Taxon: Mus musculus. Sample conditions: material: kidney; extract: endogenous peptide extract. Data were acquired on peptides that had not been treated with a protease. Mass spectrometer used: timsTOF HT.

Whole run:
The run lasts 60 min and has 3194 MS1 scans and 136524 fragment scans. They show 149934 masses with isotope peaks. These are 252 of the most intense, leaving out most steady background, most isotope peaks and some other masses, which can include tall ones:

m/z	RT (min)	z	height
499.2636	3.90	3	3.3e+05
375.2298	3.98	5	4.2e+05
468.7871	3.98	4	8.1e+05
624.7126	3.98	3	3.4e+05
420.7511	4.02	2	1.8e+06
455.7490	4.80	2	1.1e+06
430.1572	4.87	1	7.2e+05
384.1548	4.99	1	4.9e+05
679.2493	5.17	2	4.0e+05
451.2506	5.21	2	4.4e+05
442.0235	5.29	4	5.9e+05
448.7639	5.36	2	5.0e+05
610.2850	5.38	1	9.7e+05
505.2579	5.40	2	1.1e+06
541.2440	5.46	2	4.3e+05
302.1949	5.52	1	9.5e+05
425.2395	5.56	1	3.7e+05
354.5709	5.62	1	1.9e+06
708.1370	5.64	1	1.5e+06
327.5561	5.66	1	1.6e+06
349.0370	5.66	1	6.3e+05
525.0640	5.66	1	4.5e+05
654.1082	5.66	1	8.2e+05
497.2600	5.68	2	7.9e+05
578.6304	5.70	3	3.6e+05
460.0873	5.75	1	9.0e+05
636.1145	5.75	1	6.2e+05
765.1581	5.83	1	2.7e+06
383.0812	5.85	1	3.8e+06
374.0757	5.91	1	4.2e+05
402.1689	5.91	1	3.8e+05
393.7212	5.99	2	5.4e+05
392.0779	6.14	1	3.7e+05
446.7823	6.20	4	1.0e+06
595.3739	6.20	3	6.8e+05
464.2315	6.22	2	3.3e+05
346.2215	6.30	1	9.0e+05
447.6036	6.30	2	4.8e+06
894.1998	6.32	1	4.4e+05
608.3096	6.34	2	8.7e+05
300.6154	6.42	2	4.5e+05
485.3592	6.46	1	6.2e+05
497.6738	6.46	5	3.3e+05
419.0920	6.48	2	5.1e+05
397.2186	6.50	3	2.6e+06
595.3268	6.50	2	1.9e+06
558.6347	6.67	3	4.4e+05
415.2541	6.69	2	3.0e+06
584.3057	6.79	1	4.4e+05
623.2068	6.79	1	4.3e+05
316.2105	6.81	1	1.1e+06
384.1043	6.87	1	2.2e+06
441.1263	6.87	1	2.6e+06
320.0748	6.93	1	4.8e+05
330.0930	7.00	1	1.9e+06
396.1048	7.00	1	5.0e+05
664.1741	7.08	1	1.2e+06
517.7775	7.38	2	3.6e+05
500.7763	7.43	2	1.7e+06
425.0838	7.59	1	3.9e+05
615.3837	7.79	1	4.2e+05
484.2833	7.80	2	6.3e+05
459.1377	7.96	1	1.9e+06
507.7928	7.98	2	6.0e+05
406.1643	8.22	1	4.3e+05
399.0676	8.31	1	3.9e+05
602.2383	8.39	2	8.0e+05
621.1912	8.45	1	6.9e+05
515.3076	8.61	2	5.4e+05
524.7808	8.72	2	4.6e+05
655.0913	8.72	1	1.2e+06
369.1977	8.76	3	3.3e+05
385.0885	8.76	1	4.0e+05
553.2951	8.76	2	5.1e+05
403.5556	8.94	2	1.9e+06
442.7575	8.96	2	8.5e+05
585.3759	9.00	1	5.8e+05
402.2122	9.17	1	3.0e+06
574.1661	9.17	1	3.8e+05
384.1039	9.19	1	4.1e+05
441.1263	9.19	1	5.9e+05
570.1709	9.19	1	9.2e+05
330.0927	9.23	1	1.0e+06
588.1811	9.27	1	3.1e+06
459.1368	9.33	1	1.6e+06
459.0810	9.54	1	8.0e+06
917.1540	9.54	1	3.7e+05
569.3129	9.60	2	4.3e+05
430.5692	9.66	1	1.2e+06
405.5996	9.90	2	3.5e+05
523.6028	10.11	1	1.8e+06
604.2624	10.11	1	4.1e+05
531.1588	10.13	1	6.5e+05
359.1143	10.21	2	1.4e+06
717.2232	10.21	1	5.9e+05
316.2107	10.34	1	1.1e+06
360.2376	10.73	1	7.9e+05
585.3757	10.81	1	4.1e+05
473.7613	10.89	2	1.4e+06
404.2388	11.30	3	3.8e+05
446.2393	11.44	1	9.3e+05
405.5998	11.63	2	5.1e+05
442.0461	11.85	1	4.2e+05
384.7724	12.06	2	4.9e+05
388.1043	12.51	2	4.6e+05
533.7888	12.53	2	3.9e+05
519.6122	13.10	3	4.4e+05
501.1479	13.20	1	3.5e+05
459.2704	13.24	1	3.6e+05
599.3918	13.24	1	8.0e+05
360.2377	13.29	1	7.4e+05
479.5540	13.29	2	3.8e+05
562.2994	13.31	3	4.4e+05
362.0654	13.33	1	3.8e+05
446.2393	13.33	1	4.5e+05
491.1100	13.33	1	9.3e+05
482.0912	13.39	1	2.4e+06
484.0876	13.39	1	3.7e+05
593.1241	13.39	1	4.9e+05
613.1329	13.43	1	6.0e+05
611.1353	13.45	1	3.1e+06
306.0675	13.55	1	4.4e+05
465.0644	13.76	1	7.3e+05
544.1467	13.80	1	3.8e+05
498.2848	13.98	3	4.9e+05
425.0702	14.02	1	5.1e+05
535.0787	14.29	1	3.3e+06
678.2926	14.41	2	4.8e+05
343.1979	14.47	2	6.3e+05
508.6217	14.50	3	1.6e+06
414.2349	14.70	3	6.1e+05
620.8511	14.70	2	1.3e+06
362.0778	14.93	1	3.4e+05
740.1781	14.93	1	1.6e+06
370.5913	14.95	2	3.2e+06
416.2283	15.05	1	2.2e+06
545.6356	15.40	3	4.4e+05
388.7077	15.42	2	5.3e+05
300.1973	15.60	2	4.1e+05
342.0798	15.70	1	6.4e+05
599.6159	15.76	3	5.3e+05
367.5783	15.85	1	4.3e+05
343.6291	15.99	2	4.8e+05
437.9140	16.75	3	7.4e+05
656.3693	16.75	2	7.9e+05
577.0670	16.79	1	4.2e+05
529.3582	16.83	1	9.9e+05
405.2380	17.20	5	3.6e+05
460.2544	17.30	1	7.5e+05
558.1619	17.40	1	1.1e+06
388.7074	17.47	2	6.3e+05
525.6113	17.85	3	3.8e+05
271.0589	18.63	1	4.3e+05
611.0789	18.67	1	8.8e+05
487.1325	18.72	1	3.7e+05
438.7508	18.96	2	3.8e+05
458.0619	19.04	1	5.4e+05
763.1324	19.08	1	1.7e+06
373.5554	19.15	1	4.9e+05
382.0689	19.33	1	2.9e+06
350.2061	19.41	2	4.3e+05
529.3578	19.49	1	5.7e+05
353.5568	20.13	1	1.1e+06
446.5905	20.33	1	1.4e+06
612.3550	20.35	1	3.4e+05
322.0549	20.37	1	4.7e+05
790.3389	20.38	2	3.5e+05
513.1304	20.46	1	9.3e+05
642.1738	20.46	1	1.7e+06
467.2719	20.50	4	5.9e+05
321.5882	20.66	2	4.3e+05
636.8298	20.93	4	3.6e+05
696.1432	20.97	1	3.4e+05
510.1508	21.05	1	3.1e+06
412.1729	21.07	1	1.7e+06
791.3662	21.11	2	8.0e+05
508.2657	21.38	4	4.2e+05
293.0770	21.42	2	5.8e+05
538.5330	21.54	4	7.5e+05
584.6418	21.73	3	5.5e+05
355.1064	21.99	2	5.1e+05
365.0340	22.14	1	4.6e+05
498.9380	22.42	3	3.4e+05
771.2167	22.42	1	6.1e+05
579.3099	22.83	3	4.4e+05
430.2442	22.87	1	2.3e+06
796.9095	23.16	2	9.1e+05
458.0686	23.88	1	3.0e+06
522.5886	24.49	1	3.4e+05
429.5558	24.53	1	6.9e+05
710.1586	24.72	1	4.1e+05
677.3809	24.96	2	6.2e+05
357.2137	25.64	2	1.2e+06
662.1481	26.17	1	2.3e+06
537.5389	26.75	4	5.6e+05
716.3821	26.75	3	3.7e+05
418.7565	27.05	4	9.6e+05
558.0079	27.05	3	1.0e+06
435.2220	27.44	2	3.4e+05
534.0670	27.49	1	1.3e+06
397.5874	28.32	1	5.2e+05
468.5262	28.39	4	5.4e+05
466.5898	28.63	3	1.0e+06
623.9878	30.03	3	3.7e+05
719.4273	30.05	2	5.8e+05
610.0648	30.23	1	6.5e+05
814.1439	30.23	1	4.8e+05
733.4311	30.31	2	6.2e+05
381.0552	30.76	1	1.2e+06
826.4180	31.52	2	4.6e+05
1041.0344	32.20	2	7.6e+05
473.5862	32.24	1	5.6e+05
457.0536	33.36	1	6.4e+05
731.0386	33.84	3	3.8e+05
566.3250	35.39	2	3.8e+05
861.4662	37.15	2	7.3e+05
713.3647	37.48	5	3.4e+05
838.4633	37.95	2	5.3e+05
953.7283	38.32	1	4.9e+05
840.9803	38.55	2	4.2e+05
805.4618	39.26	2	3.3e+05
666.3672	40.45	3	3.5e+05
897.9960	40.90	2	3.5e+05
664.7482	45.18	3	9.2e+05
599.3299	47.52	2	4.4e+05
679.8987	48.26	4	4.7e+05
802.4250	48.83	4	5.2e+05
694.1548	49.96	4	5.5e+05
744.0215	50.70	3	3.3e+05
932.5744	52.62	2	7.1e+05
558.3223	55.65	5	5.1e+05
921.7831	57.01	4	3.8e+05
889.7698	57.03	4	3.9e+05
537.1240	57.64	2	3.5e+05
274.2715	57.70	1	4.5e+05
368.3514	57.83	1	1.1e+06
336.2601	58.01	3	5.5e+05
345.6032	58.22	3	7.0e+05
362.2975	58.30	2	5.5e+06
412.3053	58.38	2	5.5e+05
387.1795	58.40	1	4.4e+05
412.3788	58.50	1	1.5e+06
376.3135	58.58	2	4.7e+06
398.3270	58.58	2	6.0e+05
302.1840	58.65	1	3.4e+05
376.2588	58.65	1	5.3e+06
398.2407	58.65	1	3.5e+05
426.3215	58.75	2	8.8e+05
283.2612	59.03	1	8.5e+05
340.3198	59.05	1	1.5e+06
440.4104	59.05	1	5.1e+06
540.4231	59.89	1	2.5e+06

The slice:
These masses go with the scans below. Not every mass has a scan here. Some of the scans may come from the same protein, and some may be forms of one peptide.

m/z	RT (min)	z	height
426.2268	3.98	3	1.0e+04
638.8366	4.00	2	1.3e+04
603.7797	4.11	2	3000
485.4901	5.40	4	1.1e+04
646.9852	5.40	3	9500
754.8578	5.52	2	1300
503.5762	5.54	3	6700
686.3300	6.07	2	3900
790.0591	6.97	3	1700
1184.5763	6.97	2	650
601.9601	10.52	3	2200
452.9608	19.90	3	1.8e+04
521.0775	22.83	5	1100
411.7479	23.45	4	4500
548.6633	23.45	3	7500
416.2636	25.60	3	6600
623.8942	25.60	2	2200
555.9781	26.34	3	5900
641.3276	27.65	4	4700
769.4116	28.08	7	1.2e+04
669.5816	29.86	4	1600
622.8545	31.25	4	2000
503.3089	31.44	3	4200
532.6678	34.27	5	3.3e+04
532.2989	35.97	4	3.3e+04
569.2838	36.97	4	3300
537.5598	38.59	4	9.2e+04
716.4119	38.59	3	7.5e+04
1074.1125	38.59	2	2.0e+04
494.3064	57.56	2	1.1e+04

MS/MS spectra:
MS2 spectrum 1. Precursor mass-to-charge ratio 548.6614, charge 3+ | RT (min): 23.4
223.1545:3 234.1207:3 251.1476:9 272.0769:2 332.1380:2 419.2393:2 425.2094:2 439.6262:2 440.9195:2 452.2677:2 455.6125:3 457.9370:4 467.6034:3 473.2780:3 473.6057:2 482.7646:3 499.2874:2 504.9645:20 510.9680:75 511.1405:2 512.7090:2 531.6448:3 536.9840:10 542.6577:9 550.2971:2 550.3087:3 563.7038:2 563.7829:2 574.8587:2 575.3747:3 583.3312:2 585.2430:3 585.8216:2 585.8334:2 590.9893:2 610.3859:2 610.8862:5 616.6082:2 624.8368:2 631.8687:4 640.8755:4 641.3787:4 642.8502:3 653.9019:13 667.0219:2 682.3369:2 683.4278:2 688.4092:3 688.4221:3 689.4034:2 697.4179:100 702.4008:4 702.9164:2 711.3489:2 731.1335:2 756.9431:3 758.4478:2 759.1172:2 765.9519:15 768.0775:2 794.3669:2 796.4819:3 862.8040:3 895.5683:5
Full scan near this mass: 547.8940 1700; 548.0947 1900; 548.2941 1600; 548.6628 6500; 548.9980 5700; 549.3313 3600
Explained peaks:
| m/z | ion |
|---|---|
| 895.57 | y9 |
| 574.86 | y11²⁺ |
| 610.39 | y12²⁺ |
| 653.90 | y13²⁺ |
| 697.42 | y14²⁺ |
| 765.95 | y15²⁺ |
| 510.97 | y15³⁺ |
| 251.15 | b2 |
| 425.21 | b4 |
| 756.94 | b15²⁺ |
| 688.41 | y14-H2O²⁺ |
| 223.15 | a2 |
| 542.66 | prec-H2O³⁺ |
Likeliest peptide: LHSSAPRPGARVALVL
Confidence: 90%
From: Glutamine amidotransferase-like class 1 domain-containing protein 3, mitochondrial (Gatd3, Q9D172)

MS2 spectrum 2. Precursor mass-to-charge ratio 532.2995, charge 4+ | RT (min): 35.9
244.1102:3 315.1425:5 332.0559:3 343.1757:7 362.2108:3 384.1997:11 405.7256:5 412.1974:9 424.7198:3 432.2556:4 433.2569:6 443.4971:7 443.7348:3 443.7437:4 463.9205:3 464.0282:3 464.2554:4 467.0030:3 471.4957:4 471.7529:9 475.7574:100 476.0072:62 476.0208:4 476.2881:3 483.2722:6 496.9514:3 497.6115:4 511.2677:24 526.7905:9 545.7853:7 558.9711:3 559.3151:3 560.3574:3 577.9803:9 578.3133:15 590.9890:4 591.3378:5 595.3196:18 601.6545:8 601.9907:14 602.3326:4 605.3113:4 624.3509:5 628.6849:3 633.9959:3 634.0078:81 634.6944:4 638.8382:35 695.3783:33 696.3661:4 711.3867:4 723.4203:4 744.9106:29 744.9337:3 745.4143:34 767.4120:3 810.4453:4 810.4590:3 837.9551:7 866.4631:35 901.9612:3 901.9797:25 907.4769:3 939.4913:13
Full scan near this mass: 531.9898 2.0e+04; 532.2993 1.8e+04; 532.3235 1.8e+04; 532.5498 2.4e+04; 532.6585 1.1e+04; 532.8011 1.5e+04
Explained peaks:
| m/z | ion |
|---|---|
| 432.26 | y3 |
| 560.36 | y4 |
| 723.42 | y5 |
| 362.21 | y5²⁺ |
| 810.45 | y6 |
| 405.73 | y6²⁺ |
| 939.49 | y7 |
| 526.79 | y8²⁺ |
| 595.32 | y9²⁺ |
| 638.84 | y10²⁺ |
| 695.38 | y11²⁺ |
| 463.92 | y11³⁺ |
| 744.91 | y12²⁺ |
| 496.95 | y12³⁺ |
| 837.96 | y13²⁺ |
| 558.97 | y13³⁺ |
| 866.46 | y14²⁺ |
| 577.98 | y14³⁺ |
| 901.98 | y15²⁺ |
| 601.65 | y15³⁺ |
| 634.01 | y16³⁺ |
| 475.76 | y16⁴⁺ |
| 244.11 | internal-GW |
| 343.18 | internal-GWV |
| 412.20 | internal-PAGW |
| 511.27 | internal-PAGWV |
| 624.35 | internal-PAGWVL |
| 464.26 | y11³⁺ iso1 |
| 476.01 | y16⁴⁺ iso1 |
| 578.31 | y14³⁺ iso1 |
| 601.99 | y15³⁺ iso1 |
| 745.41 | y12²⁺ iso1 |
Likeliest peptide: LLPAGWVLSHLESYKKRE
Confidence: 99%
From: Cytochrome c oxidase subunit 8A, mitochondrial (Cox8a, Q64445)

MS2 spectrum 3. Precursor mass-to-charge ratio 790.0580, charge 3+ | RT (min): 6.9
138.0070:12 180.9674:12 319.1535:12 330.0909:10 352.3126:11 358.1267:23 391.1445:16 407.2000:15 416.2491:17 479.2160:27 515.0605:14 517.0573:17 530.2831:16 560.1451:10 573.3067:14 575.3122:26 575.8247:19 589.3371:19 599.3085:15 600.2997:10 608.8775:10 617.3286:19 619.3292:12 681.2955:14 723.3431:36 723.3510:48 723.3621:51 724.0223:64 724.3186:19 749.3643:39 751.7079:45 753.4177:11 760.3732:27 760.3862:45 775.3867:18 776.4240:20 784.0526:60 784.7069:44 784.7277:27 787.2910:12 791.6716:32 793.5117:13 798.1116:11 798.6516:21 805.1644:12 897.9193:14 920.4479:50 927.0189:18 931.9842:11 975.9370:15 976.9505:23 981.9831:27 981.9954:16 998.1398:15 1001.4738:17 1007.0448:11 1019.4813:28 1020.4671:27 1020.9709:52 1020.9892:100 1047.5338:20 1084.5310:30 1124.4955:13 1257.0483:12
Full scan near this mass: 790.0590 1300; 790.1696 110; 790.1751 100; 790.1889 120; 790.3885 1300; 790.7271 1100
Explained peaks:
| m/z | ion |
|---|---|
| 776.42 | y7 |
| 575.31 | y11²⁺ |
| 976.95 | y19²⁺ |
| 1020.47 | y20²⁺ |
| 1084.53 | y21²⁺ |
| 723.35 | y21³⁺ |
| 416.25 | b4 |
| 530.28 | b5 |
| 617.33 | b6 |
| 982.00 | b19²⁺ |
| 599.31 | b6-H2O |
| 600.30 | b6-NH3 |
| 724.32 | b15-NH3²⁺ |
| 784.05 | prec-H2O³⁺ |
| 1020.97 | y20²⁺ iso1 |
Likeliest peptide: SIKSNSPDSSTDTSGKRTISTQA
Confidence: 90%
From: Poly(A) RNA polymerase, mitochondrial (Mtpap, Q9D0D3)

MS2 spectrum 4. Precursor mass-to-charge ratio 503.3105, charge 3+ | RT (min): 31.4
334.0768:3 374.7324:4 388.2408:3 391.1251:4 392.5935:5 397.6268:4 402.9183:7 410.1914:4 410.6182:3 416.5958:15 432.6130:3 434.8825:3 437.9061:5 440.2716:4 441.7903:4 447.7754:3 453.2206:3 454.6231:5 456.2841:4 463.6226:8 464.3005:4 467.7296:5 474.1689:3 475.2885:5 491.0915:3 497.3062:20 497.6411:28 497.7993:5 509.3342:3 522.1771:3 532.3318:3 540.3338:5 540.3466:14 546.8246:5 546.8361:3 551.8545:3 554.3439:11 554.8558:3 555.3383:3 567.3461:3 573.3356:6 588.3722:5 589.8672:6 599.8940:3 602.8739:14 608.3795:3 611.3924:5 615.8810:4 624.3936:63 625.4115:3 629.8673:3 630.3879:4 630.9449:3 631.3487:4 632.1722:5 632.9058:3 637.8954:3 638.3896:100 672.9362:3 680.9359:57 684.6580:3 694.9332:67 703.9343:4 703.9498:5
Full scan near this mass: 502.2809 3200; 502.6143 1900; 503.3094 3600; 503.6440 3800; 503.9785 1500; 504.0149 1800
Explained peaks:
| m/z | ion |
|---|---|
| 611.39 | y11²⁺ |
| 497.80 | b8²⁺ |
| 554.34 | b9²⁺ |
| 602.87 | b10²⁺ |
| 638.39 | b11²⁺ |
| 694.93 | b12²⁺ |
| 497.31 | prec-H2O³⁺ |
| 497.64 | prec-H2O³⁺ iso1 |
Likeliest peptide: [+42.0106]-MLARRKPVLPALT
Confidence: 85%
Not ruled out: something unlisted 15%
From: Dual specificity mitogen-activated protein kinase kinase 2 (Map2k2, Q63932)

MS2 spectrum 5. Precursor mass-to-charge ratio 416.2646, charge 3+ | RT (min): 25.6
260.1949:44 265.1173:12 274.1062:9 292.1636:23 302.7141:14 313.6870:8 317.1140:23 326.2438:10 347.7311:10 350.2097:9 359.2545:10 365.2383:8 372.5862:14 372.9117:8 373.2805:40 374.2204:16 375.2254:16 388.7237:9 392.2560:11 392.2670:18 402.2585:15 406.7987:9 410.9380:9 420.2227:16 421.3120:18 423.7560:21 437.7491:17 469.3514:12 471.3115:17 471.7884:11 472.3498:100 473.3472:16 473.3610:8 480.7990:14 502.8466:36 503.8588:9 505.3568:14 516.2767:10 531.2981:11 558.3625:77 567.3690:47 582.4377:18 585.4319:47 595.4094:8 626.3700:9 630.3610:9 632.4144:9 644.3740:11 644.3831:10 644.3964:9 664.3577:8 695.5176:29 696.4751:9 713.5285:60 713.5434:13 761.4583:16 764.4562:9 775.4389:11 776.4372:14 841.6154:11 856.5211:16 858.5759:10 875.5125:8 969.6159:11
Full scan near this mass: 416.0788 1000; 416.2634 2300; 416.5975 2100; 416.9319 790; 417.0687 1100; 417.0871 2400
Explained peaks:
| m/z | ion |
|---|---|
| 260.19 | y2 |
| 373.28 | y3 |
| 472.35 | y4 |
| 585.43 | y5 |
| 713.53 | y6 |
| 841.62 | y7 |
| 421.31 | y7²⁺ |
| 502.85 | y8²⁺ |
| 567.37 | y9²⁺ |
| 775.44 | b6 |
| 437.75 | b7²⁺ |
| 558.36 | y9-H2O²⁺ |
| 292.16 | internal-YK |
| 326.24 | internal-IVL |
| 469.35 | internal-KKIV |
Likeliest peptide: [+42.0106]-AEYKKIVLLK
Confidence: 99%
From: Myeloid cell nuclear differentiation antigen-like protein (Mndal, D0QMC3)

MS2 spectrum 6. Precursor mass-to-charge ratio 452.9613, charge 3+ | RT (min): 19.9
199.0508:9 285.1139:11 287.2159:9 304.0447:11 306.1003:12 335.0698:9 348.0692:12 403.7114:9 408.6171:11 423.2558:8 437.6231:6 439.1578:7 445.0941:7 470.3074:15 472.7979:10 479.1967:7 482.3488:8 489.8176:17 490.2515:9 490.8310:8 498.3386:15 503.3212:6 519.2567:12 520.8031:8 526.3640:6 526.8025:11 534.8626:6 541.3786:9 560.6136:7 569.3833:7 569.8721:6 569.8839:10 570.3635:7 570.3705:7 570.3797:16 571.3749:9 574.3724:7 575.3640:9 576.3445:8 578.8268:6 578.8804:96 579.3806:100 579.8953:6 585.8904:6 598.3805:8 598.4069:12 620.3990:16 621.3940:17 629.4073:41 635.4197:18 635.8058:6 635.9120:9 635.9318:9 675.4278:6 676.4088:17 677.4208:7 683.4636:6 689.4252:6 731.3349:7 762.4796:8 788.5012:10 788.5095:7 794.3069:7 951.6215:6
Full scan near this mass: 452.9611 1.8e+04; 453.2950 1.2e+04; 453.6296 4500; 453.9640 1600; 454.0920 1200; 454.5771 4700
Explained peaks:
| m/z | ion |
|---|---|
| 503.32 | y4 |
| 574.37 | y5 |
| 675.43 | y6 |
| 788.50 | y7 |
| 578.88 | y10²⁺ |
| 635.42 | y11²⁺ |
| 470.31 | b4 |
| 569.38 | b5 |
| 569.87 | b10²⁺ |
| 620.40 | b11²⁺ |
| 570.36 | y10-NH3²⁺ |
| 541.38 | a5 |
| 482.35 | internal-IIRV |
| 570.37 | b10²⁺ iso1 |
| 579.38 | y10²⁺ iso1 |
Likeliest peptide: SIIRVLTARKTV
Confidence: 99%
From: Actin-related protein 2/3 complex subunit 5-like protein (Arpc5l, Q9D898)

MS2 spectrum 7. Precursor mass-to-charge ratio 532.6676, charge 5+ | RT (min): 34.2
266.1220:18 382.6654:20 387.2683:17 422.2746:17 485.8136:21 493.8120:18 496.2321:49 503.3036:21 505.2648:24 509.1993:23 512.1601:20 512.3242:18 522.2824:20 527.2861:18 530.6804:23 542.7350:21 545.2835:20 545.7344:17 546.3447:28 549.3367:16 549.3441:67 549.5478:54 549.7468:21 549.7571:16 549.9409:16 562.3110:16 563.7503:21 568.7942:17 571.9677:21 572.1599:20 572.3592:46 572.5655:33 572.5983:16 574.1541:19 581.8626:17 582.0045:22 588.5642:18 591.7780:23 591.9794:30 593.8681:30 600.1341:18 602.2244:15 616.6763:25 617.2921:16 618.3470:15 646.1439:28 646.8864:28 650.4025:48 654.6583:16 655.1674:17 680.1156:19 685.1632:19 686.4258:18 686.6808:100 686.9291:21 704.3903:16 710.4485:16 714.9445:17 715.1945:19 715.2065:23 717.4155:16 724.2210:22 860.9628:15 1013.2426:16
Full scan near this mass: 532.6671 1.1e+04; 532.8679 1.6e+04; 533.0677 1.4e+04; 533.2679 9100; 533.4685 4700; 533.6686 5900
Explained peaks:
| m/z | ion |
|---|---|
| 505.26 | y4 |
| 717.42 | y6 |
| 618.35 | y10²⁺ |
| 266.12 | b3 |
| 496.23 | b5 |
| 545.28 | y9-H2O²⁺ |
Likeliest peptide: AGHMVPSDQGEMALKMMKLVTKQE
Confidence: 60%
Not ruled out: something unlisted 40%
From: Retinoid-inducible serine carboxypeptidase (Scpep1, Q920A5), if the peptide is right

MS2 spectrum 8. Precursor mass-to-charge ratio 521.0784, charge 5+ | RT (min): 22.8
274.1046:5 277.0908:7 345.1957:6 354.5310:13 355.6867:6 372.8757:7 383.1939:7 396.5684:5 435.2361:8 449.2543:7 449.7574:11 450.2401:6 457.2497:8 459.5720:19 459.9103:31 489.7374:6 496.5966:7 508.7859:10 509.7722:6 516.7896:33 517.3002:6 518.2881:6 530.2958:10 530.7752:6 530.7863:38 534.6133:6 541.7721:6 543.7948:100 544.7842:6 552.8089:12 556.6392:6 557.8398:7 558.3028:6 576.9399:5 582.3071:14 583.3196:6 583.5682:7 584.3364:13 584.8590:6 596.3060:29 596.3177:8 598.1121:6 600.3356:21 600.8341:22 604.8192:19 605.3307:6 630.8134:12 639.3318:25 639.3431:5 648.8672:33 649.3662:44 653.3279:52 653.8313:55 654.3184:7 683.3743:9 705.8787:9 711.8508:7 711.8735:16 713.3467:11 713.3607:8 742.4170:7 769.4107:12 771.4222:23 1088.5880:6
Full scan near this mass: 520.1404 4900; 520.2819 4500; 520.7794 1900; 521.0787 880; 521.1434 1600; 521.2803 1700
Explained peaks:
| m/z | ion |
|---|---|
| 543.79 | y10²⁺ |
| 600.34 | y11²⁺ |
| 648.87 | y12²⁺ |
| 705.88 | y13²⁺ |
| 457.25 | b4 |
| 449.25 | b8²⁺ |
| 530.79 | b9²⁺ |
| 596.31 | b10²⁺ |
| 653.33 | b11²⁺ |
| 355.69 | b6-NH3²⁺ |
| 600.83 | y11²⁺ iso1 |
| 649.37 | y12²⁺ iso1 |
| 653.83 | b11²⁺ iso1 |
Likeliest peptide: GKRDNRVAYMNPIAMARSRGPIQ
Confidence: 90%
From: Protein FAM133B (Fam133b, Q9CVI2)

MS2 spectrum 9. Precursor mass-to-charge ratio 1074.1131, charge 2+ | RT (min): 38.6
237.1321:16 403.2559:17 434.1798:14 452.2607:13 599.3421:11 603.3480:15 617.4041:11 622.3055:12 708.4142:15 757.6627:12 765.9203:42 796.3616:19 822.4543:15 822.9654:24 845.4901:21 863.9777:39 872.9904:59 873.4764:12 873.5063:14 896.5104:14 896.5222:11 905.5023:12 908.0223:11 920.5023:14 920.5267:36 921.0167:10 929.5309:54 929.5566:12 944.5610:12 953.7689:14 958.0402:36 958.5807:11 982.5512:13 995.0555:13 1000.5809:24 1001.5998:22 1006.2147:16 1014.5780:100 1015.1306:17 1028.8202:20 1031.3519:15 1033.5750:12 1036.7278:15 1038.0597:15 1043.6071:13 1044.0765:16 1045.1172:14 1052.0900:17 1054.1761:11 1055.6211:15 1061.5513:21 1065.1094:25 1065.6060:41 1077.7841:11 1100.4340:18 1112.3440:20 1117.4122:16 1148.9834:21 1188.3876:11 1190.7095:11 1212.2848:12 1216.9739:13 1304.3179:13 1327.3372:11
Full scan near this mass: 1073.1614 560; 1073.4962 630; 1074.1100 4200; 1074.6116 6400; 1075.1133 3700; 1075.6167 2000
Explained peaks:
| m/z | ion |
|---|---|
| 403.26 | y4 |
| 845.49 | y8 |
| 944.56 | y9 |
| 1001.60 | y10 |
| 237.13 | b2 |
| 452.26 | b4 |
| 905.50 | b8 |
| 708.41 | b13²⁺ |
| 765.92 | b14²⁺ |
| 822.45 | b15²⁺ |
| 872.99 | b16²⁺ |
| 929.53 | b17²⁺ |
| 958.04 | b18²⁺ |
| 1014.58 | b19²⁺ |
| 863.98 | b16-H2O²⁺ |
| 920.53 | b17-H2O²⁺ |
| 921.02 | b17-NH3²⁺ |
| 1065.11 | prec-H2O²⁺ |
| 1065.61 | prec-NH3²⁺ |
Likeliest peptide: VHSKPAREQLGVLDITIGLT
Confidence: 98%
From: Cytochrome c oxidase subunit 8A, mitochondrial (Cox8a, Q64445)

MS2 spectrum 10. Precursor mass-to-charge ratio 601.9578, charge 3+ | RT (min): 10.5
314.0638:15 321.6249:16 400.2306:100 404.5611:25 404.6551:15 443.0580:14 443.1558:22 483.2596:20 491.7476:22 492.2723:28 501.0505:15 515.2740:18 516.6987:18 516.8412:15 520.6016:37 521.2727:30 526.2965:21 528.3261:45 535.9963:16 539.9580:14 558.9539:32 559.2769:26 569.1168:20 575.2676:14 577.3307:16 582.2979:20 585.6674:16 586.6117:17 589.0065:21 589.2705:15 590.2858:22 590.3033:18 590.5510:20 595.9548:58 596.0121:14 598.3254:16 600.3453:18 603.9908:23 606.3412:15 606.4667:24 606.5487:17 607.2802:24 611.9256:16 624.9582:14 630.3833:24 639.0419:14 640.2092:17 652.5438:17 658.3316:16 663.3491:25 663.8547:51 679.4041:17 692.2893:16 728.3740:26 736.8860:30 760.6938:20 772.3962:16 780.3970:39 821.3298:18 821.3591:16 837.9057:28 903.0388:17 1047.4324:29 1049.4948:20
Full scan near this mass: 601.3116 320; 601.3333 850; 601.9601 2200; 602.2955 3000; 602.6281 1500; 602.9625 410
Explained peaks:
| m/z | ion |
|---|---|
| 400.23 | y3 |
| 528.33 | y4 |
| 492.27 | y8²⁺ |
| 663.35 | y11²⁺ |
| 736.89 | y12²⁺ |
| 780.40 | y13²⁺ |
| 520.60 | y13³⁺ |
| 837.91 | y14²⁺ |
| 821.33 | b7 |
| 1047.43 | b9 |
| 483.26 | y8-H2O²⁺ |
| 728.37 | y12-NH3²⁺ |
| 595.95 | prec-H2O³⁺ |
Likeliest peptide: [+42.0106]-SDSFDRAPEQTKPQR
Confidence: 99%
From: Polyadenylate-binding protein-interacting protein 1 (Paip1, Q8VE62)

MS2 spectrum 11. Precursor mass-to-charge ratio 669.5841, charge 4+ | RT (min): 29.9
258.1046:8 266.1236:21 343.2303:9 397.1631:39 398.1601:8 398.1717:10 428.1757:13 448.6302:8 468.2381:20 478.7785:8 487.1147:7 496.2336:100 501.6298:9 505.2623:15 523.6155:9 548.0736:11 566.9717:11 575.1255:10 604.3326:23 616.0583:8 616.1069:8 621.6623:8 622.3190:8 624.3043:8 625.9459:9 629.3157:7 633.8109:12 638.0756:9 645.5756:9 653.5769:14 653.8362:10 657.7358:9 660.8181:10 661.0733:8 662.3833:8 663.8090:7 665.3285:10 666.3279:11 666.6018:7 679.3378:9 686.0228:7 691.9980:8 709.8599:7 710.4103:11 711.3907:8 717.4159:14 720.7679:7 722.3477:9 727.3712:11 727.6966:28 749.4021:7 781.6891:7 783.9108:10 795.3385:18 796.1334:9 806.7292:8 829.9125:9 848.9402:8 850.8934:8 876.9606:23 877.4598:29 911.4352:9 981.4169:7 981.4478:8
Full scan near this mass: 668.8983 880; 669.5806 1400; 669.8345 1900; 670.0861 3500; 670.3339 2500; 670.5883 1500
Explained peaks:
| m/z | ion |
|---|---|
| 505.26 | y4 |
| 604.33 | y5 |
| 717.42 | y6 |
| 710.41 | y12²⁺ |
| 783.91 | y13²⁺ |
| 876.96 | y15²⁺ |
| 727.37 | y19³⁺ |
| 266.12 | b3 |
| 397.16 | b4 |
| 496.23 | b5 |
| 795.34 | b8 |
| 398.17 | b8²⁺ |
| 258.10 | y2-H2O |
| 468.24 | a5 |
| 665.33 | prec-NH3⁴⁺ |
| 428.18 | internal-PSDQ |
| 877.46 | y15²⁺ iso1 |
Likeliest peptide: AGHMVPSDQGEM[+15.9949]ALKMMKLVTKQE
Confidence: 45%
Not ruled out: AGHMVPSDQGEMALKM[+15.9949]MKLVTKQE 25%; AGHMVPSDQGEMALKMM[+15.9949]KLVTKQE 20%
The doubt is over which residue is modified.
From: Retinoid-inducible serine carboxypeptidase (Scpep1, Q920A5)

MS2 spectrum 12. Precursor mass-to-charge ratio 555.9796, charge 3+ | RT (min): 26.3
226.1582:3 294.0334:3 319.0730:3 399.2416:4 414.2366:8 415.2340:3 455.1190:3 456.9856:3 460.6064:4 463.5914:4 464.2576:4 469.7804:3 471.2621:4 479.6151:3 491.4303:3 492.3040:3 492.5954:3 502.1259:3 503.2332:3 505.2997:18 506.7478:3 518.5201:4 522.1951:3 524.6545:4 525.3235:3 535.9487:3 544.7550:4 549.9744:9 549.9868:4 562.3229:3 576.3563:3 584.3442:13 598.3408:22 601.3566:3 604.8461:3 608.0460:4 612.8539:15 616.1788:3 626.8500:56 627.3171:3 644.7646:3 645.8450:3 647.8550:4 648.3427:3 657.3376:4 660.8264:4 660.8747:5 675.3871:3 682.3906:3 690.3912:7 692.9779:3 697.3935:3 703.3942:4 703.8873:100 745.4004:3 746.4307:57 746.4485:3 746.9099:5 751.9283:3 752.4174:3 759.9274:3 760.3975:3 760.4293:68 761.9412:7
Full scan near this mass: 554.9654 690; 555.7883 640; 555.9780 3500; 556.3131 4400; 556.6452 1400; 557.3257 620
Explained peaks:
| m/z | ion |
|---|---|
| 414.24 | y4 |
| 471.26 | y5 |
| 657.34 | y6 |
| 469.78 | b9²⁺ |
| 505.30 | b10²⁺ |
| 598.34 | b11²⁺ |
| 626.85 | b12²⁺ |
| 703.89 | b14²⁺ |
| 760.43 | b15²⁺ |
| 549.97 | prec-H2O³⁺ |
Likeliest peptide: ARVSAPRSLAWGPGLQ
Confidence: 90%
From: Protein O-glucosyltransferase 3 (Poglut3, G5E897)

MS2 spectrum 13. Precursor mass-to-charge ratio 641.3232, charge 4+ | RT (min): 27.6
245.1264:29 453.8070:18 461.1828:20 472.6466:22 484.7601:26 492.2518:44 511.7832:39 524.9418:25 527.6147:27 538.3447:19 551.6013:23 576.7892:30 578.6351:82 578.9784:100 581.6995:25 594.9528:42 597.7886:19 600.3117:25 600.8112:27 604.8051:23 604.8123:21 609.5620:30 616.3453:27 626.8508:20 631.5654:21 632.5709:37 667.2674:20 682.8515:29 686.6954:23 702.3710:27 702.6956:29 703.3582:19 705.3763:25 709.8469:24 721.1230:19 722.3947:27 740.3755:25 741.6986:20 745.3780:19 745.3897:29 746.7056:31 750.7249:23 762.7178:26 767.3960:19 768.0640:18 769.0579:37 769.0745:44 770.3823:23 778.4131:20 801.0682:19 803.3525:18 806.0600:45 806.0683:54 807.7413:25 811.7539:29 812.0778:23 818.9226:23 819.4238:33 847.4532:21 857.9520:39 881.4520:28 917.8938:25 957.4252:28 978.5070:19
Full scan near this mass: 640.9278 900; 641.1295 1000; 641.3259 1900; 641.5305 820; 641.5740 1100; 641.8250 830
Explained peaks: -
Likeliest peptide: no reliable match

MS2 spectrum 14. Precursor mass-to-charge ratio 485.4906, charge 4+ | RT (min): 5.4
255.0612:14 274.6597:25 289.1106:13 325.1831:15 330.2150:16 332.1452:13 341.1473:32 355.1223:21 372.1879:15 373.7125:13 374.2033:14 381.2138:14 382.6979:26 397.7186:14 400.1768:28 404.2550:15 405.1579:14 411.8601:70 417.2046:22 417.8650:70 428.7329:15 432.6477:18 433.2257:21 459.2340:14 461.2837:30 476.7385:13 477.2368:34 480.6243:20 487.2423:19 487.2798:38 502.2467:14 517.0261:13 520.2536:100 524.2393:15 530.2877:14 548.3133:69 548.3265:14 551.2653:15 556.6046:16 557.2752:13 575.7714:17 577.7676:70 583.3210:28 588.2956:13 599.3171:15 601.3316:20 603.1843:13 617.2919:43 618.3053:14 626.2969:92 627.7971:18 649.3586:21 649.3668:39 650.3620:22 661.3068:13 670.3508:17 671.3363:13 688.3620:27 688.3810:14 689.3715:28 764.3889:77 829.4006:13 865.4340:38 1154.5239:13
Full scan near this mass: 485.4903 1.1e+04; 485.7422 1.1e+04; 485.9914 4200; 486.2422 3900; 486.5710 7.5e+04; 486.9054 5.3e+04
Explained peaks:
| m/z | ion |
|---|---|
| 404.26 | y3 |
| 461.28 | y4 |
| 548.31 | y5 |
| 274.66 | y5²⁺ |
| 649.37 | y6 |
| 325.18 | y6²⁺ |
| 764.39 | y7 |
| 382.70 | y7²⁺ |
| 865.43 | y8 |
| 433.23 | y8²⁺ |
| 476.74 | y9²⁺ |
| 520.25 | y10²⁺ |
| 1154.52 | y11 |
| 577.77 | y11²⁺ |
| 626.30 | y12²⁺ |
| 417.87 | y12³⁺ |
| 556.60 | y16³⁺ |
| 487.28 | b5 |
| 601.33 | b6 |
| 688.36 | b7 |
| 617.29 | y12-H2O²⁺ |
| 661.31 | y13-NH3²⁺ |
| 583.32 | b6-H2O |
| 670.35 | b7-H2O |
| 671.34 | b7-NH3 |
| 374.20 | internal-TSGK |
| 405.16 | internal-STDT |
Likeliest peptide: ASIKSNSPDSSTDTSGKRT
Confidence: 99%
From: Poly(A) RNA polymerase, mitochondrial (Mtpap, Q9D0D3)

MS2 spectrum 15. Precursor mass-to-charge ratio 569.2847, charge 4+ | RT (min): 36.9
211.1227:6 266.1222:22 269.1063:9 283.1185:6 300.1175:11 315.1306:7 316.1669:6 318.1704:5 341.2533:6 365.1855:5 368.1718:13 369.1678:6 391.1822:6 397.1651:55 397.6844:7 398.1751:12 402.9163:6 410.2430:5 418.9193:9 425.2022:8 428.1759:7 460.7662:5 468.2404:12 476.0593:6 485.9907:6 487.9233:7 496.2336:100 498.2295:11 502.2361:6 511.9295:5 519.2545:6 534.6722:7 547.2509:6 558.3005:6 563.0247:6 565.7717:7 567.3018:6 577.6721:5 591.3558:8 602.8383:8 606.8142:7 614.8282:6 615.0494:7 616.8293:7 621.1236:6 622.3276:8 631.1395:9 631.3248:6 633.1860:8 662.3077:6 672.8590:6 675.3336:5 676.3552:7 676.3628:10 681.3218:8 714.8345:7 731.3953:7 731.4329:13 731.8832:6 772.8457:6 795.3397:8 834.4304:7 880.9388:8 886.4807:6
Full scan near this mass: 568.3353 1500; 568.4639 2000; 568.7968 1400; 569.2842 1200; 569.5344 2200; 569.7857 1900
Explained peaks:
| m/z | ion |
|---|---|
| 591.36 | y5 |
| 676.36 | y12²⁺ |
| 266.12 | b3 |
| 397.17 | b4 |
| 496.23 | b5 |
| 795.34 | b8 |
| 398.18 | b8²⁺ |
| 731.40 | y13-H2O²⁺ |
| 731.88 | y13-NH3²⁺ |
| 880.94 | y16-H2O²⁺ |
| 662.31 | b7-H2O |
| 369.17 | a4 |
| 468.24 | a5 |
| 300.12 | internal-PSD |
| 315.13 | internal-QGE |
| 316.17 | internal-MAL |
| 341.25 | internal-KLV |
| 368.17 | internal-HMV |
| 391.18 | internal-KMM |
| 428.18 | internal-PSDQ |
Likeliest peptide: AGHMVPSDQGEMALKMMKLVT
Confidence: 90%
From: Retinoid-inducible serine carboxypeptidase (Scpep1, Q920A5)

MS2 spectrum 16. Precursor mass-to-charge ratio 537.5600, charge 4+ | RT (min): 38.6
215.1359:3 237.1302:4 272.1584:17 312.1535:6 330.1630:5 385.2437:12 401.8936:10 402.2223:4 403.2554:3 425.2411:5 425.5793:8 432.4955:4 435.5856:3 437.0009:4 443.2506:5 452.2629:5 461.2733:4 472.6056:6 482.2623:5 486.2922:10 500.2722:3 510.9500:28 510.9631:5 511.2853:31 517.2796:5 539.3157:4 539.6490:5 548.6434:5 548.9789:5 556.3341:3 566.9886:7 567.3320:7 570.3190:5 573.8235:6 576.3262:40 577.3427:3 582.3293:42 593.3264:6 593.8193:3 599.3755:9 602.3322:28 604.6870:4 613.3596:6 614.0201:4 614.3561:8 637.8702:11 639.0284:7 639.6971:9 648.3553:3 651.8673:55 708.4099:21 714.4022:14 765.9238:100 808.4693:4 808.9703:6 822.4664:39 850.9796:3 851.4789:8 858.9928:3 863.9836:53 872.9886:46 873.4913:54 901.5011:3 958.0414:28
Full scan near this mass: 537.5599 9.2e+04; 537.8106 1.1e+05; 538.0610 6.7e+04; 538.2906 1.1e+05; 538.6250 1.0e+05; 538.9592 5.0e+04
The same neutral mass as scan 9, in a different charge state and at about the same time. The peaks in common include scan 9's b4, b13²⁺, b14²⁺, b15²⁺, b16²⁺, b18²⁺ and y4.
Explained peaks:
| m/z | ion |
|---|---|
| 403.26 | y4 |
| 452.26 | b4 |
| 517.28 | b9²⁺ |
| 573.82 | b10²⁺ |
| 602.33 | b11²⁺ |
| 401.89 | b11³⁺ |
| 651.87 | b12²⁺ |
| 708.41 | b13²⁺ |
| 472.61 | b13³⁺ |
| 765.92 | b14²⁺ |
| 510.95 | b14³⁺ |
| 822.47 | b15²⁺ |
| 548.64 | b15³⁺ |
| 872.99 | b16²⁺ |
| 582.33 | b16³⁺ |
| 958.04 | b18²⁺ |
| 639.03 | b18³⁺ |
| 215.14 | y2-H2O |
| 272.16 | y3-H2O |
| 385.24 | y4-H2O |
| 486.29 | y5-H2O |
| 599.38 | y6-H2O |
| 714.40 | y7-H2O |
| 593.33 | b11-H2O²⁺ |
| 593.82 | b11-NH3²⁺ |
| 863.98 | b16-H2O²⁺ |
| 312.15 | internal-DIT-H2O |
| 330.16 | internal-DIT |
| 443.25 | internal-LDIT |
| 511.29 | b14³⁺ iso1 |
| 548.98 | b15³⁺ iso1 |
| 873.49 | b16²⁺ iso1 |
Likeliest peptide: VHSKPAREQLGVLDITIGLT
Confidence: 99%
From: Cytochrome c oxidase subunit 8A, mitochondrial (Cox8a, Q64445)

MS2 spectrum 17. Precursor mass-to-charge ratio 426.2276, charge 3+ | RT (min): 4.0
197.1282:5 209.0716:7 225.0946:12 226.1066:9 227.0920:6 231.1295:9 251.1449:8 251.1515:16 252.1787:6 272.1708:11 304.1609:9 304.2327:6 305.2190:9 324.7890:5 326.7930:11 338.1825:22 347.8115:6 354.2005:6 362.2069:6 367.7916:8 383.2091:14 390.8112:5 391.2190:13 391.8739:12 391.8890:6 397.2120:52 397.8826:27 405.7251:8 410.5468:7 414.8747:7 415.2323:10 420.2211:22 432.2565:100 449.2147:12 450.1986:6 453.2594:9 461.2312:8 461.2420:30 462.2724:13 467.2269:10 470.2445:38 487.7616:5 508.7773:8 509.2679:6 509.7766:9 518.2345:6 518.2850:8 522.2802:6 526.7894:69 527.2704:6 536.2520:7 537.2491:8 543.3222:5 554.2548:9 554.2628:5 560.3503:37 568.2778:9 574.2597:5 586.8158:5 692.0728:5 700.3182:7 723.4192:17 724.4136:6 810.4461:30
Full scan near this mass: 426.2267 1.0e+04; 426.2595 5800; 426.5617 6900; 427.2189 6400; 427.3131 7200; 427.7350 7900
Relative to scan 2, this peptide measures about 849.51 Da lighter. Recurring here: that scan's y3, y4, y5, y5²⁺, y6, y6²⁺ and y8²⁺.
Explained peaks:
| m/z | ion |
|---|---|
| 304.16 | y2 |
| 432.26 | y3 |
| 560.35 | y4 |
| 723.42 | y5 |
| 362.21 | y5²⁺ |
| 810.45 | y6 |
| 405.73 | y6²⁺ |
| 470.24 | y7²⁺ |
| 526.79 | y8²⁺ |
| 225.09 | b2 |
| 338.18 | b3 |
| 467.23 | b4 |
| 554.25 | b5 |
| 415.23 | y3-NH3 |
| 543.32 | y4-NH3 |
| 272.17 | y4-NH3²⁺ |
| 397.21 | y6-NH3²⁺ |
| 461.24 | y7-H2O²⁺ |
| 518.29 | y8-NH3²⁺ |
| 586.82 | y9-NH3²⁺ |
| 449.21 | b4-H2O |
| 536.25 | b5-H2O |
| 420.22 | prec-H2O³⁺ |
| 251.15 | internal-HL |
Likeliest peptide: SHLESYKKRE
Confidence: 99%
From: Cytochrome c oxidase subunit 8A, mitochondrial (Cox8a, Q64445)

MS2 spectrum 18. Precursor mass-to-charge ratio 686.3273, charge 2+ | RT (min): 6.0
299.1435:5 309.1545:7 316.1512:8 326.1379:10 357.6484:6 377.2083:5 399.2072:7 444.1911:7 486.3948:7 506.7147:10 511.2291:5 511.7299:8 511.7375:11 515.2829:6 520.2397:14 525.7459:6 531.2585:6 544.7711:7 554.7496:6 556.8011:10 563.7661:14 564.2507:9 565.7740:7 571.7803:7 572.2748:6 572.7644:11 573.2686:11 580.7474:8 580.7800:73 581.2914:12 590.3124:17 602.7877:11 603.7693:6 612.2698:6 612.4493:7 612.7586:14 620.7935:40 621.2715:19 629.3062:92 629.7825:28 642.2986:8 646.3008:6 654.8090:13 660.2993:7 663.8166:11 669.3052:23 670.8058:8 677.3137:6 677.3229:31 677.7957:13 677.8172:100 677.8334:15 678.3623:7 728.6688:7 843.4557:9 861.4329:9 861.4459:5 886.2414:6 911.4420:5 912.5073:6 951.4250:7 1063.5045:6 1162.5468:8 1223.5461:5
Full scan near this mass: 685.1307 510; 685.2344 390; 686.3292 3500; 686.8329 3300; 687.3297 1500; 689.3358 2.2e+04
Explained peaks:
| m/z | ion |
|---|---|
| 590.31 | y5 |
| 861.45 | y7 |
| 1063.50 | y9 |
| 580.78 | y10²⁺ |
| 629.31 | y11²⁺ |
| 309.15 | b3 |
| 520.24 | b9²⁺ |
| 563.77 | b10²⁺ |
| 620.79 | b11²⁺ |
| 316.15 | y3-NH3 |
| 571.78 | y10-H2O²⁺ |
| 572.27 | y10-NH3²⁺ |
| 511.23 | b9-H2O²⁺ |
| 511.73 | b9-NH3²⁺ |
| 554.75 | b10-H2O²⁺ |
| 1223.55 | b11-NH3 |
| 612.27 | b11-NH3²⁺ |
| 677.32 | prec-H2O²⁺ |
| 677.82 | prec-NH3²⁺ |
Likeliest peptide: NPPSDRDKESNI
Confidence: 99%
From: Monocarboxylate transporter 2 (Slc16a7, O70451)

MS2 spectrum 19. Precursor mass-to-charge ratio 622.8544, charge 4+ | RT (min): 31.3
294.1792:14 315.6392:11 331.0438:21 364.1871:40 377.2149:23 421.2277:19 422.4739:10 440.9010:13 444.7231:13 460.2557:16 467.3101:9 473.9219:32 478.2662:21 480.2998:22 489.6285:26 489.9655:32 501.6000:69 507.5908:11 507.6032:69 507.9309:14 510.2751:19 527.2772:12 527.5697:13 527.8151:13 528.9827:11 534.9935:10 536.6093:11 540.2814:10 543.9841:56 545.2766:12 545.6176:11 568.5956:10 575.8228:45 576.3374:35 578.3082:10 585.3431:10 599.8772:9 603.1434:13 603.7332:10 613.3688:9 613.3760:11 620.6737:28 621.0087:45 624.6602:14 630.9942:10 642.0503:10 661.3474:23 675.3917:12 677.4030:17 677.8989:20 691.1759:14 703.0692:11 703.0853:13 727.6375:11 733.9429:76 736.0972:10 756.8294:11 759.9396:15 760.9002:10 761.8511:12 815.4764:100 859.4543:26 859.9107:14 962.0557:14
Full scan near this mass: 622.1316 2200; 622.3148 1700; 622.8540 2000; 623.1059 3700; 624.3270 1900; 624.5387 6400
Explained peaks:
| m/z | ion |
|---|---|
| 364.19 | y3 |
| 859.45 | y8 |
| 585.34 | b5 |
| 613.37 | b11²⁺ |
| 677.40 | b13²⁺ |
| 733.94 | b14²⁺ |
| 489.63 | b14³⁺ |
| 815.48 | b15²⁺ |
| 543.98 | b15³⁺ |
| 576.34 | b16³⁺ |
| 962.06 | b18²⁺ |
| 675.39 | b19³⁺ |
| 377.21 | b7-NH3²⁺ |
| 294.18 | internal-PPV |
| 489.97 | b14³⁺ iso1 |
| 677.90 | b13²⁺ iso1 |
Likeliest peptide: SRNVKGKKVDIAGIYPPVTTPFT
Confidence: 90%
From: 4-hydroxy-2-oxoglutarate aldolase, mitochondrial (Hoga1, Q9DCU9)

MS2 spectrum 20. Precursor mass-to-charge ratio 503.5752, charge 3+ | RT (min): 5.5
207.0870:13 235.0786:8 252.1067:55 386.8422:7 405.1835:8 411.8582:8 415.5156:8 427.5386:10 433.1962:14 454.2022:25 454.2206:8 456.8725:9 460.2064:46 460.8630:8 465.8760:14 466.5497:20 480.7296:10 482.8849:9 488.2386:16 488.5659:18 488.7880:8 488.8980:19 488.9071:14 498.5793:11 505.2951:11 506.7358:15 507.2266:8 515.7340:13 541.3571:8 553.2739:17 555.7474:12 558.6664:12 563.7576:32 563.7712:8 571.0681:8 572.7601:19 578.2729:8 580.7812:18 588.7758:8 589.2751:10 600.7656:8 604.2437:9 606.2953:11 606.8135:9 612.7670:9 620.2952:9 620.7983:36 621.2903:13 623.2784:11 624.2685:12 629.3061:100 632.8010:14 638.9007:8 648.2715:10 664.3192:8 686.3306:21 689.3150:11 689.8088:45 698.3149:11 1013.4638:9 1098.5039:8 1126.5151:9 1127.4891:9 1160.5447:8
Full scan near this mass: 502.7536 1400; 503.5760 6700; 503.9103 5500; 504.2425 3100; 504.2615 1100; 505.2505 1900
Against scan 18, this peptide measures about 137.06 Da heavier. Recurring here: scan 18's y10²⁺ and y11²⁺. Shifted by that mass, divided by the ion's charge: that scan's b9²⁺ to 588.78 (b10²⁺ here), b11²⁺ to 689.32 (b12²⁺ here).
Explained peaks:
| m/z | ion |
|---|---|
| 1160.54 | y10 |
| 580.78 | y10²⁺ |
| 629.31 | y11²⁺ |
| 686.33 | y12²⁺ |
| 252.11 | b2 |
| 648.27 | b6 |
| 460.21 | b8²⁺ |
| 588.78 | b10²⁺ |
| 689.32 | b12²⁺ |
| 620.30 | y11-H2O²⁺ |
| 620.80 | y11-NH3²⁺ |
| 235.08 | b2-NH3 |
| 515.73 | b9-NH3²⁺ |
| 623.28 | b11-H2O²⁺ |
| 553.27 | internal-PPSDR |
| 589.28 | b10²⁺ iso1 |
Likeliest peptide: HNPPSDRDKESNI
Confidence: 99%
From: Monocarboxylate transporter 2 (Slc16a7, O70451)

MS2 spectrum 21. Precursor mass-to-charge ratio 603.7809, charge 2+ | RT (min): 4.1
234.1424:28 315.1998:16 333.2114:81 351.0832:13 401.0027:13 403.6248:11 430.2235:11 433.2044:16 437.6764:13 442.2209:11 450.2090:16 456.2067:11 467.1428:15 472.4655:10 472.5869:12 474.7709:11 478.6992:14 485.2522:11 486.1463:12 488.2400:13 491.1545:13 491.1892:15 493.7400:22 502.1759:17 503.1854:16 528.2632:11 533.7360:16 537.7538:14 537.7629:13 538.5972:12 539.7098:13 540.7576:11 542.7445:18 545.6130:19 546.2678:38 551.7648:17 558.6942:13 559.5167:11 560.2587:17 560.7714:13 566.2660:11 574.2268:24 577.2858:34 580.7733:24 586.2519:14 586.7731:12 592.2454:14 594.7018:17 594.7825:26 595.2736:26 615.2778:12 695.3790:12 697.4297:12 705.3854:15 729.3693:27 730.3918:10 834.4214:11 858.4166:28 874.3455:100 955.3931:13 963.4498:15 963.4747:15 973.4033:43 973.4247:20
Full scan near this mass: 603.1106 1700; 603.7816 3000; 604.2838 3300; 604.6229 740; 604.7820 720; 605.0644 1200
Explained peaks:
| m/z | ion |
|---|---|
| 234.14 | y2 |
| 333.21 | y3 |
| 577.29 | y5 |
| 705.39 | y6 |
| 834.42 | y7 |
| 963.47 | y8 |
| 546.27 | y9²⁺ |
| 502.18 | b4 |
| 874.35 | b7 |
| 437.68 | b7²⁺ |
| 973.40 | b8 |
| 315.20 | y3-H2O |
| 430.22 | y4-H2O |
| 560.26 | y5-NH3 |
| 537.75 | y9-NH3²⁺ |
| 955.39 | b8-H2O |
| 478.70 | b8-NH3²⁺ |
| 542.74 | b9-NH3²⁺ |
| 594.78 | prec-H2O²⁺ |
| 595.27 | prec-NH3²⁺ |
Likeliest peptide: DQEEKEDVKS
Confidence: 90%

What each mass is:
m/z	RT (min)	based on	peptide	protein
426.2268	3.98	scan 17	SHLESYKKRE	Cox8a
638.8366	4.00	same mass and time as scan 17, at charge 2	SHLESYKKRE	Cox8a
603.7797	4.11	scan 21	DQEEKEDVKS	-
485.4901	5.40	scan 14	ASIKSNSPDSSTDTSGKRT	Mtpap
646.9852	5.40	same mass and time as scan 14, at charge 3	ASIKSNSPDSSTDTSGKRT	Mtpap
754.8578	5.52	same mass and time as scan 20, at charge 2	HNPPSDRDKESNI	Slc16a7
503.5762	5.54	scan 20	HNPPSDRDKESNI	Slc16a7
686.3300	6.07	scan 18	NPPSDRDKESNI	Slc16a7
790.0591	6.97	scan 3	SIKSNSPDSSTDTSGKRTISTQA	Mtpap
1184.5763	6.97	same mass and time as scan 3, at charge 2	SIKSNSPDSSTDTSGKRTISTQA	Mtpap
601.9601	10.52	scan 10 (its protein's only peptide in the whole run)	[+42.0106]-SDSFDRAPEQTKPQR	Paip1 (rests on one peptide)
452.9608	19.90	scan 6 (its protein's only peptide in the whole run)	SIIRVLTARKTV	Arpc5l (rests on one peptide)
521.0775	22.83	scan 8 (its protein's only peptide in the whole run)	GKRDNRVAYMNPIAMARSRGPIQ	Fam133b (rests on one peptide)
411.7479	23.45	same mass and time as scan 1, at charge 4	LHSSAPRPGARVALVL	Gatd3
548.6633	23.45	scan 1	LHSSAPRPGARVALVL	Gatd3
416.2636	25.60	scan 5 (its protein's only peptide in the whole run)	[+42.0106]-AEYKKIVLLK	Mndal (rests on one peptide)
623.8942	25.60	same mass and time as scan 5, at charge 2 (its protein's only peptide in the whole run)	[+42.0106]-AEYKKIVLLK	Mndal (rests on one peptide)
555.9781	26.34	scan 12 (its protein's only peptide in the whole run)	ARVSAPRSLAWGPGLQ	Poglut3 (rests on one peptide)
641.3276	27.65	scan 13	unlabelled	-
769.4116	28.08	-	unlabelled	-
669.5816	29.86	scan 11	AGHMVPSDQGEM[+15.9949]ALKMMKLVTKQE (site uncertain)	Scpep1
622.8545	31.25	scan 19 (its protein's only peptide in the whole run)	SRNVKGKKVDIAGIYPPVTTPFT	Hoga1 (rests on one peptide)
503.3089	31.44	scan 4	[+42.0106]-MLARRKPVLPALT	Map2k2
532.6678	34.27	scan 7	AGHMVPSDQGEMALKMMKLVTKQE (uncertain)	Scpep1, if the peptide is right
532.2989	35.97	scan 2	LLPAGWVLSHLESYKKRE	Cox8a
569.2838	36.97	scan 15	AGHMVPSDQGEMALKMMKLVT	Scpep1
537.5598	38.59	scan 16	VHSKPAREQLGVLDITIGLT	Cox8a
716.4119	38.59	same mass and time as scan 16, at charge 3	VHSKPAREQLGVLDITIGLT	Cox8a
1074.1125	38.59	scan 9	VHSKPAREQLGVLDITIGLT	Cox8a
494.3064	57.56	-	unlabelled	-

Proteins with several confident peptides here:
- Scans 2, 9, 16 and 17: 3 peptides of Cytochrome c oxidase subunit 8A, mitochondrial (Cox8a, Q64445). These scans cover residues 26-45 and 52-69 of its 69 residues.
- Scans 3 and 14: 2 peptides of Poly(A) RNA polymerase, mitochondrial (Mtpap, Q9D0D3). These scans cover residues 562-585 of its 585 residues.
- Scans 11 and 15: 2 peptides of Retinoid-inducible serine carboxypeptidase (Scpep1, Q920A5). These scans cover residues 429-452 of its 452 residues. Scan 7 may belong here too.
- Scans 18 and 20: 2 peptides of Monocarboxylate transporter 2 (Slc16a7, O70451). These scans cover residues 472-484 of its 484 residues.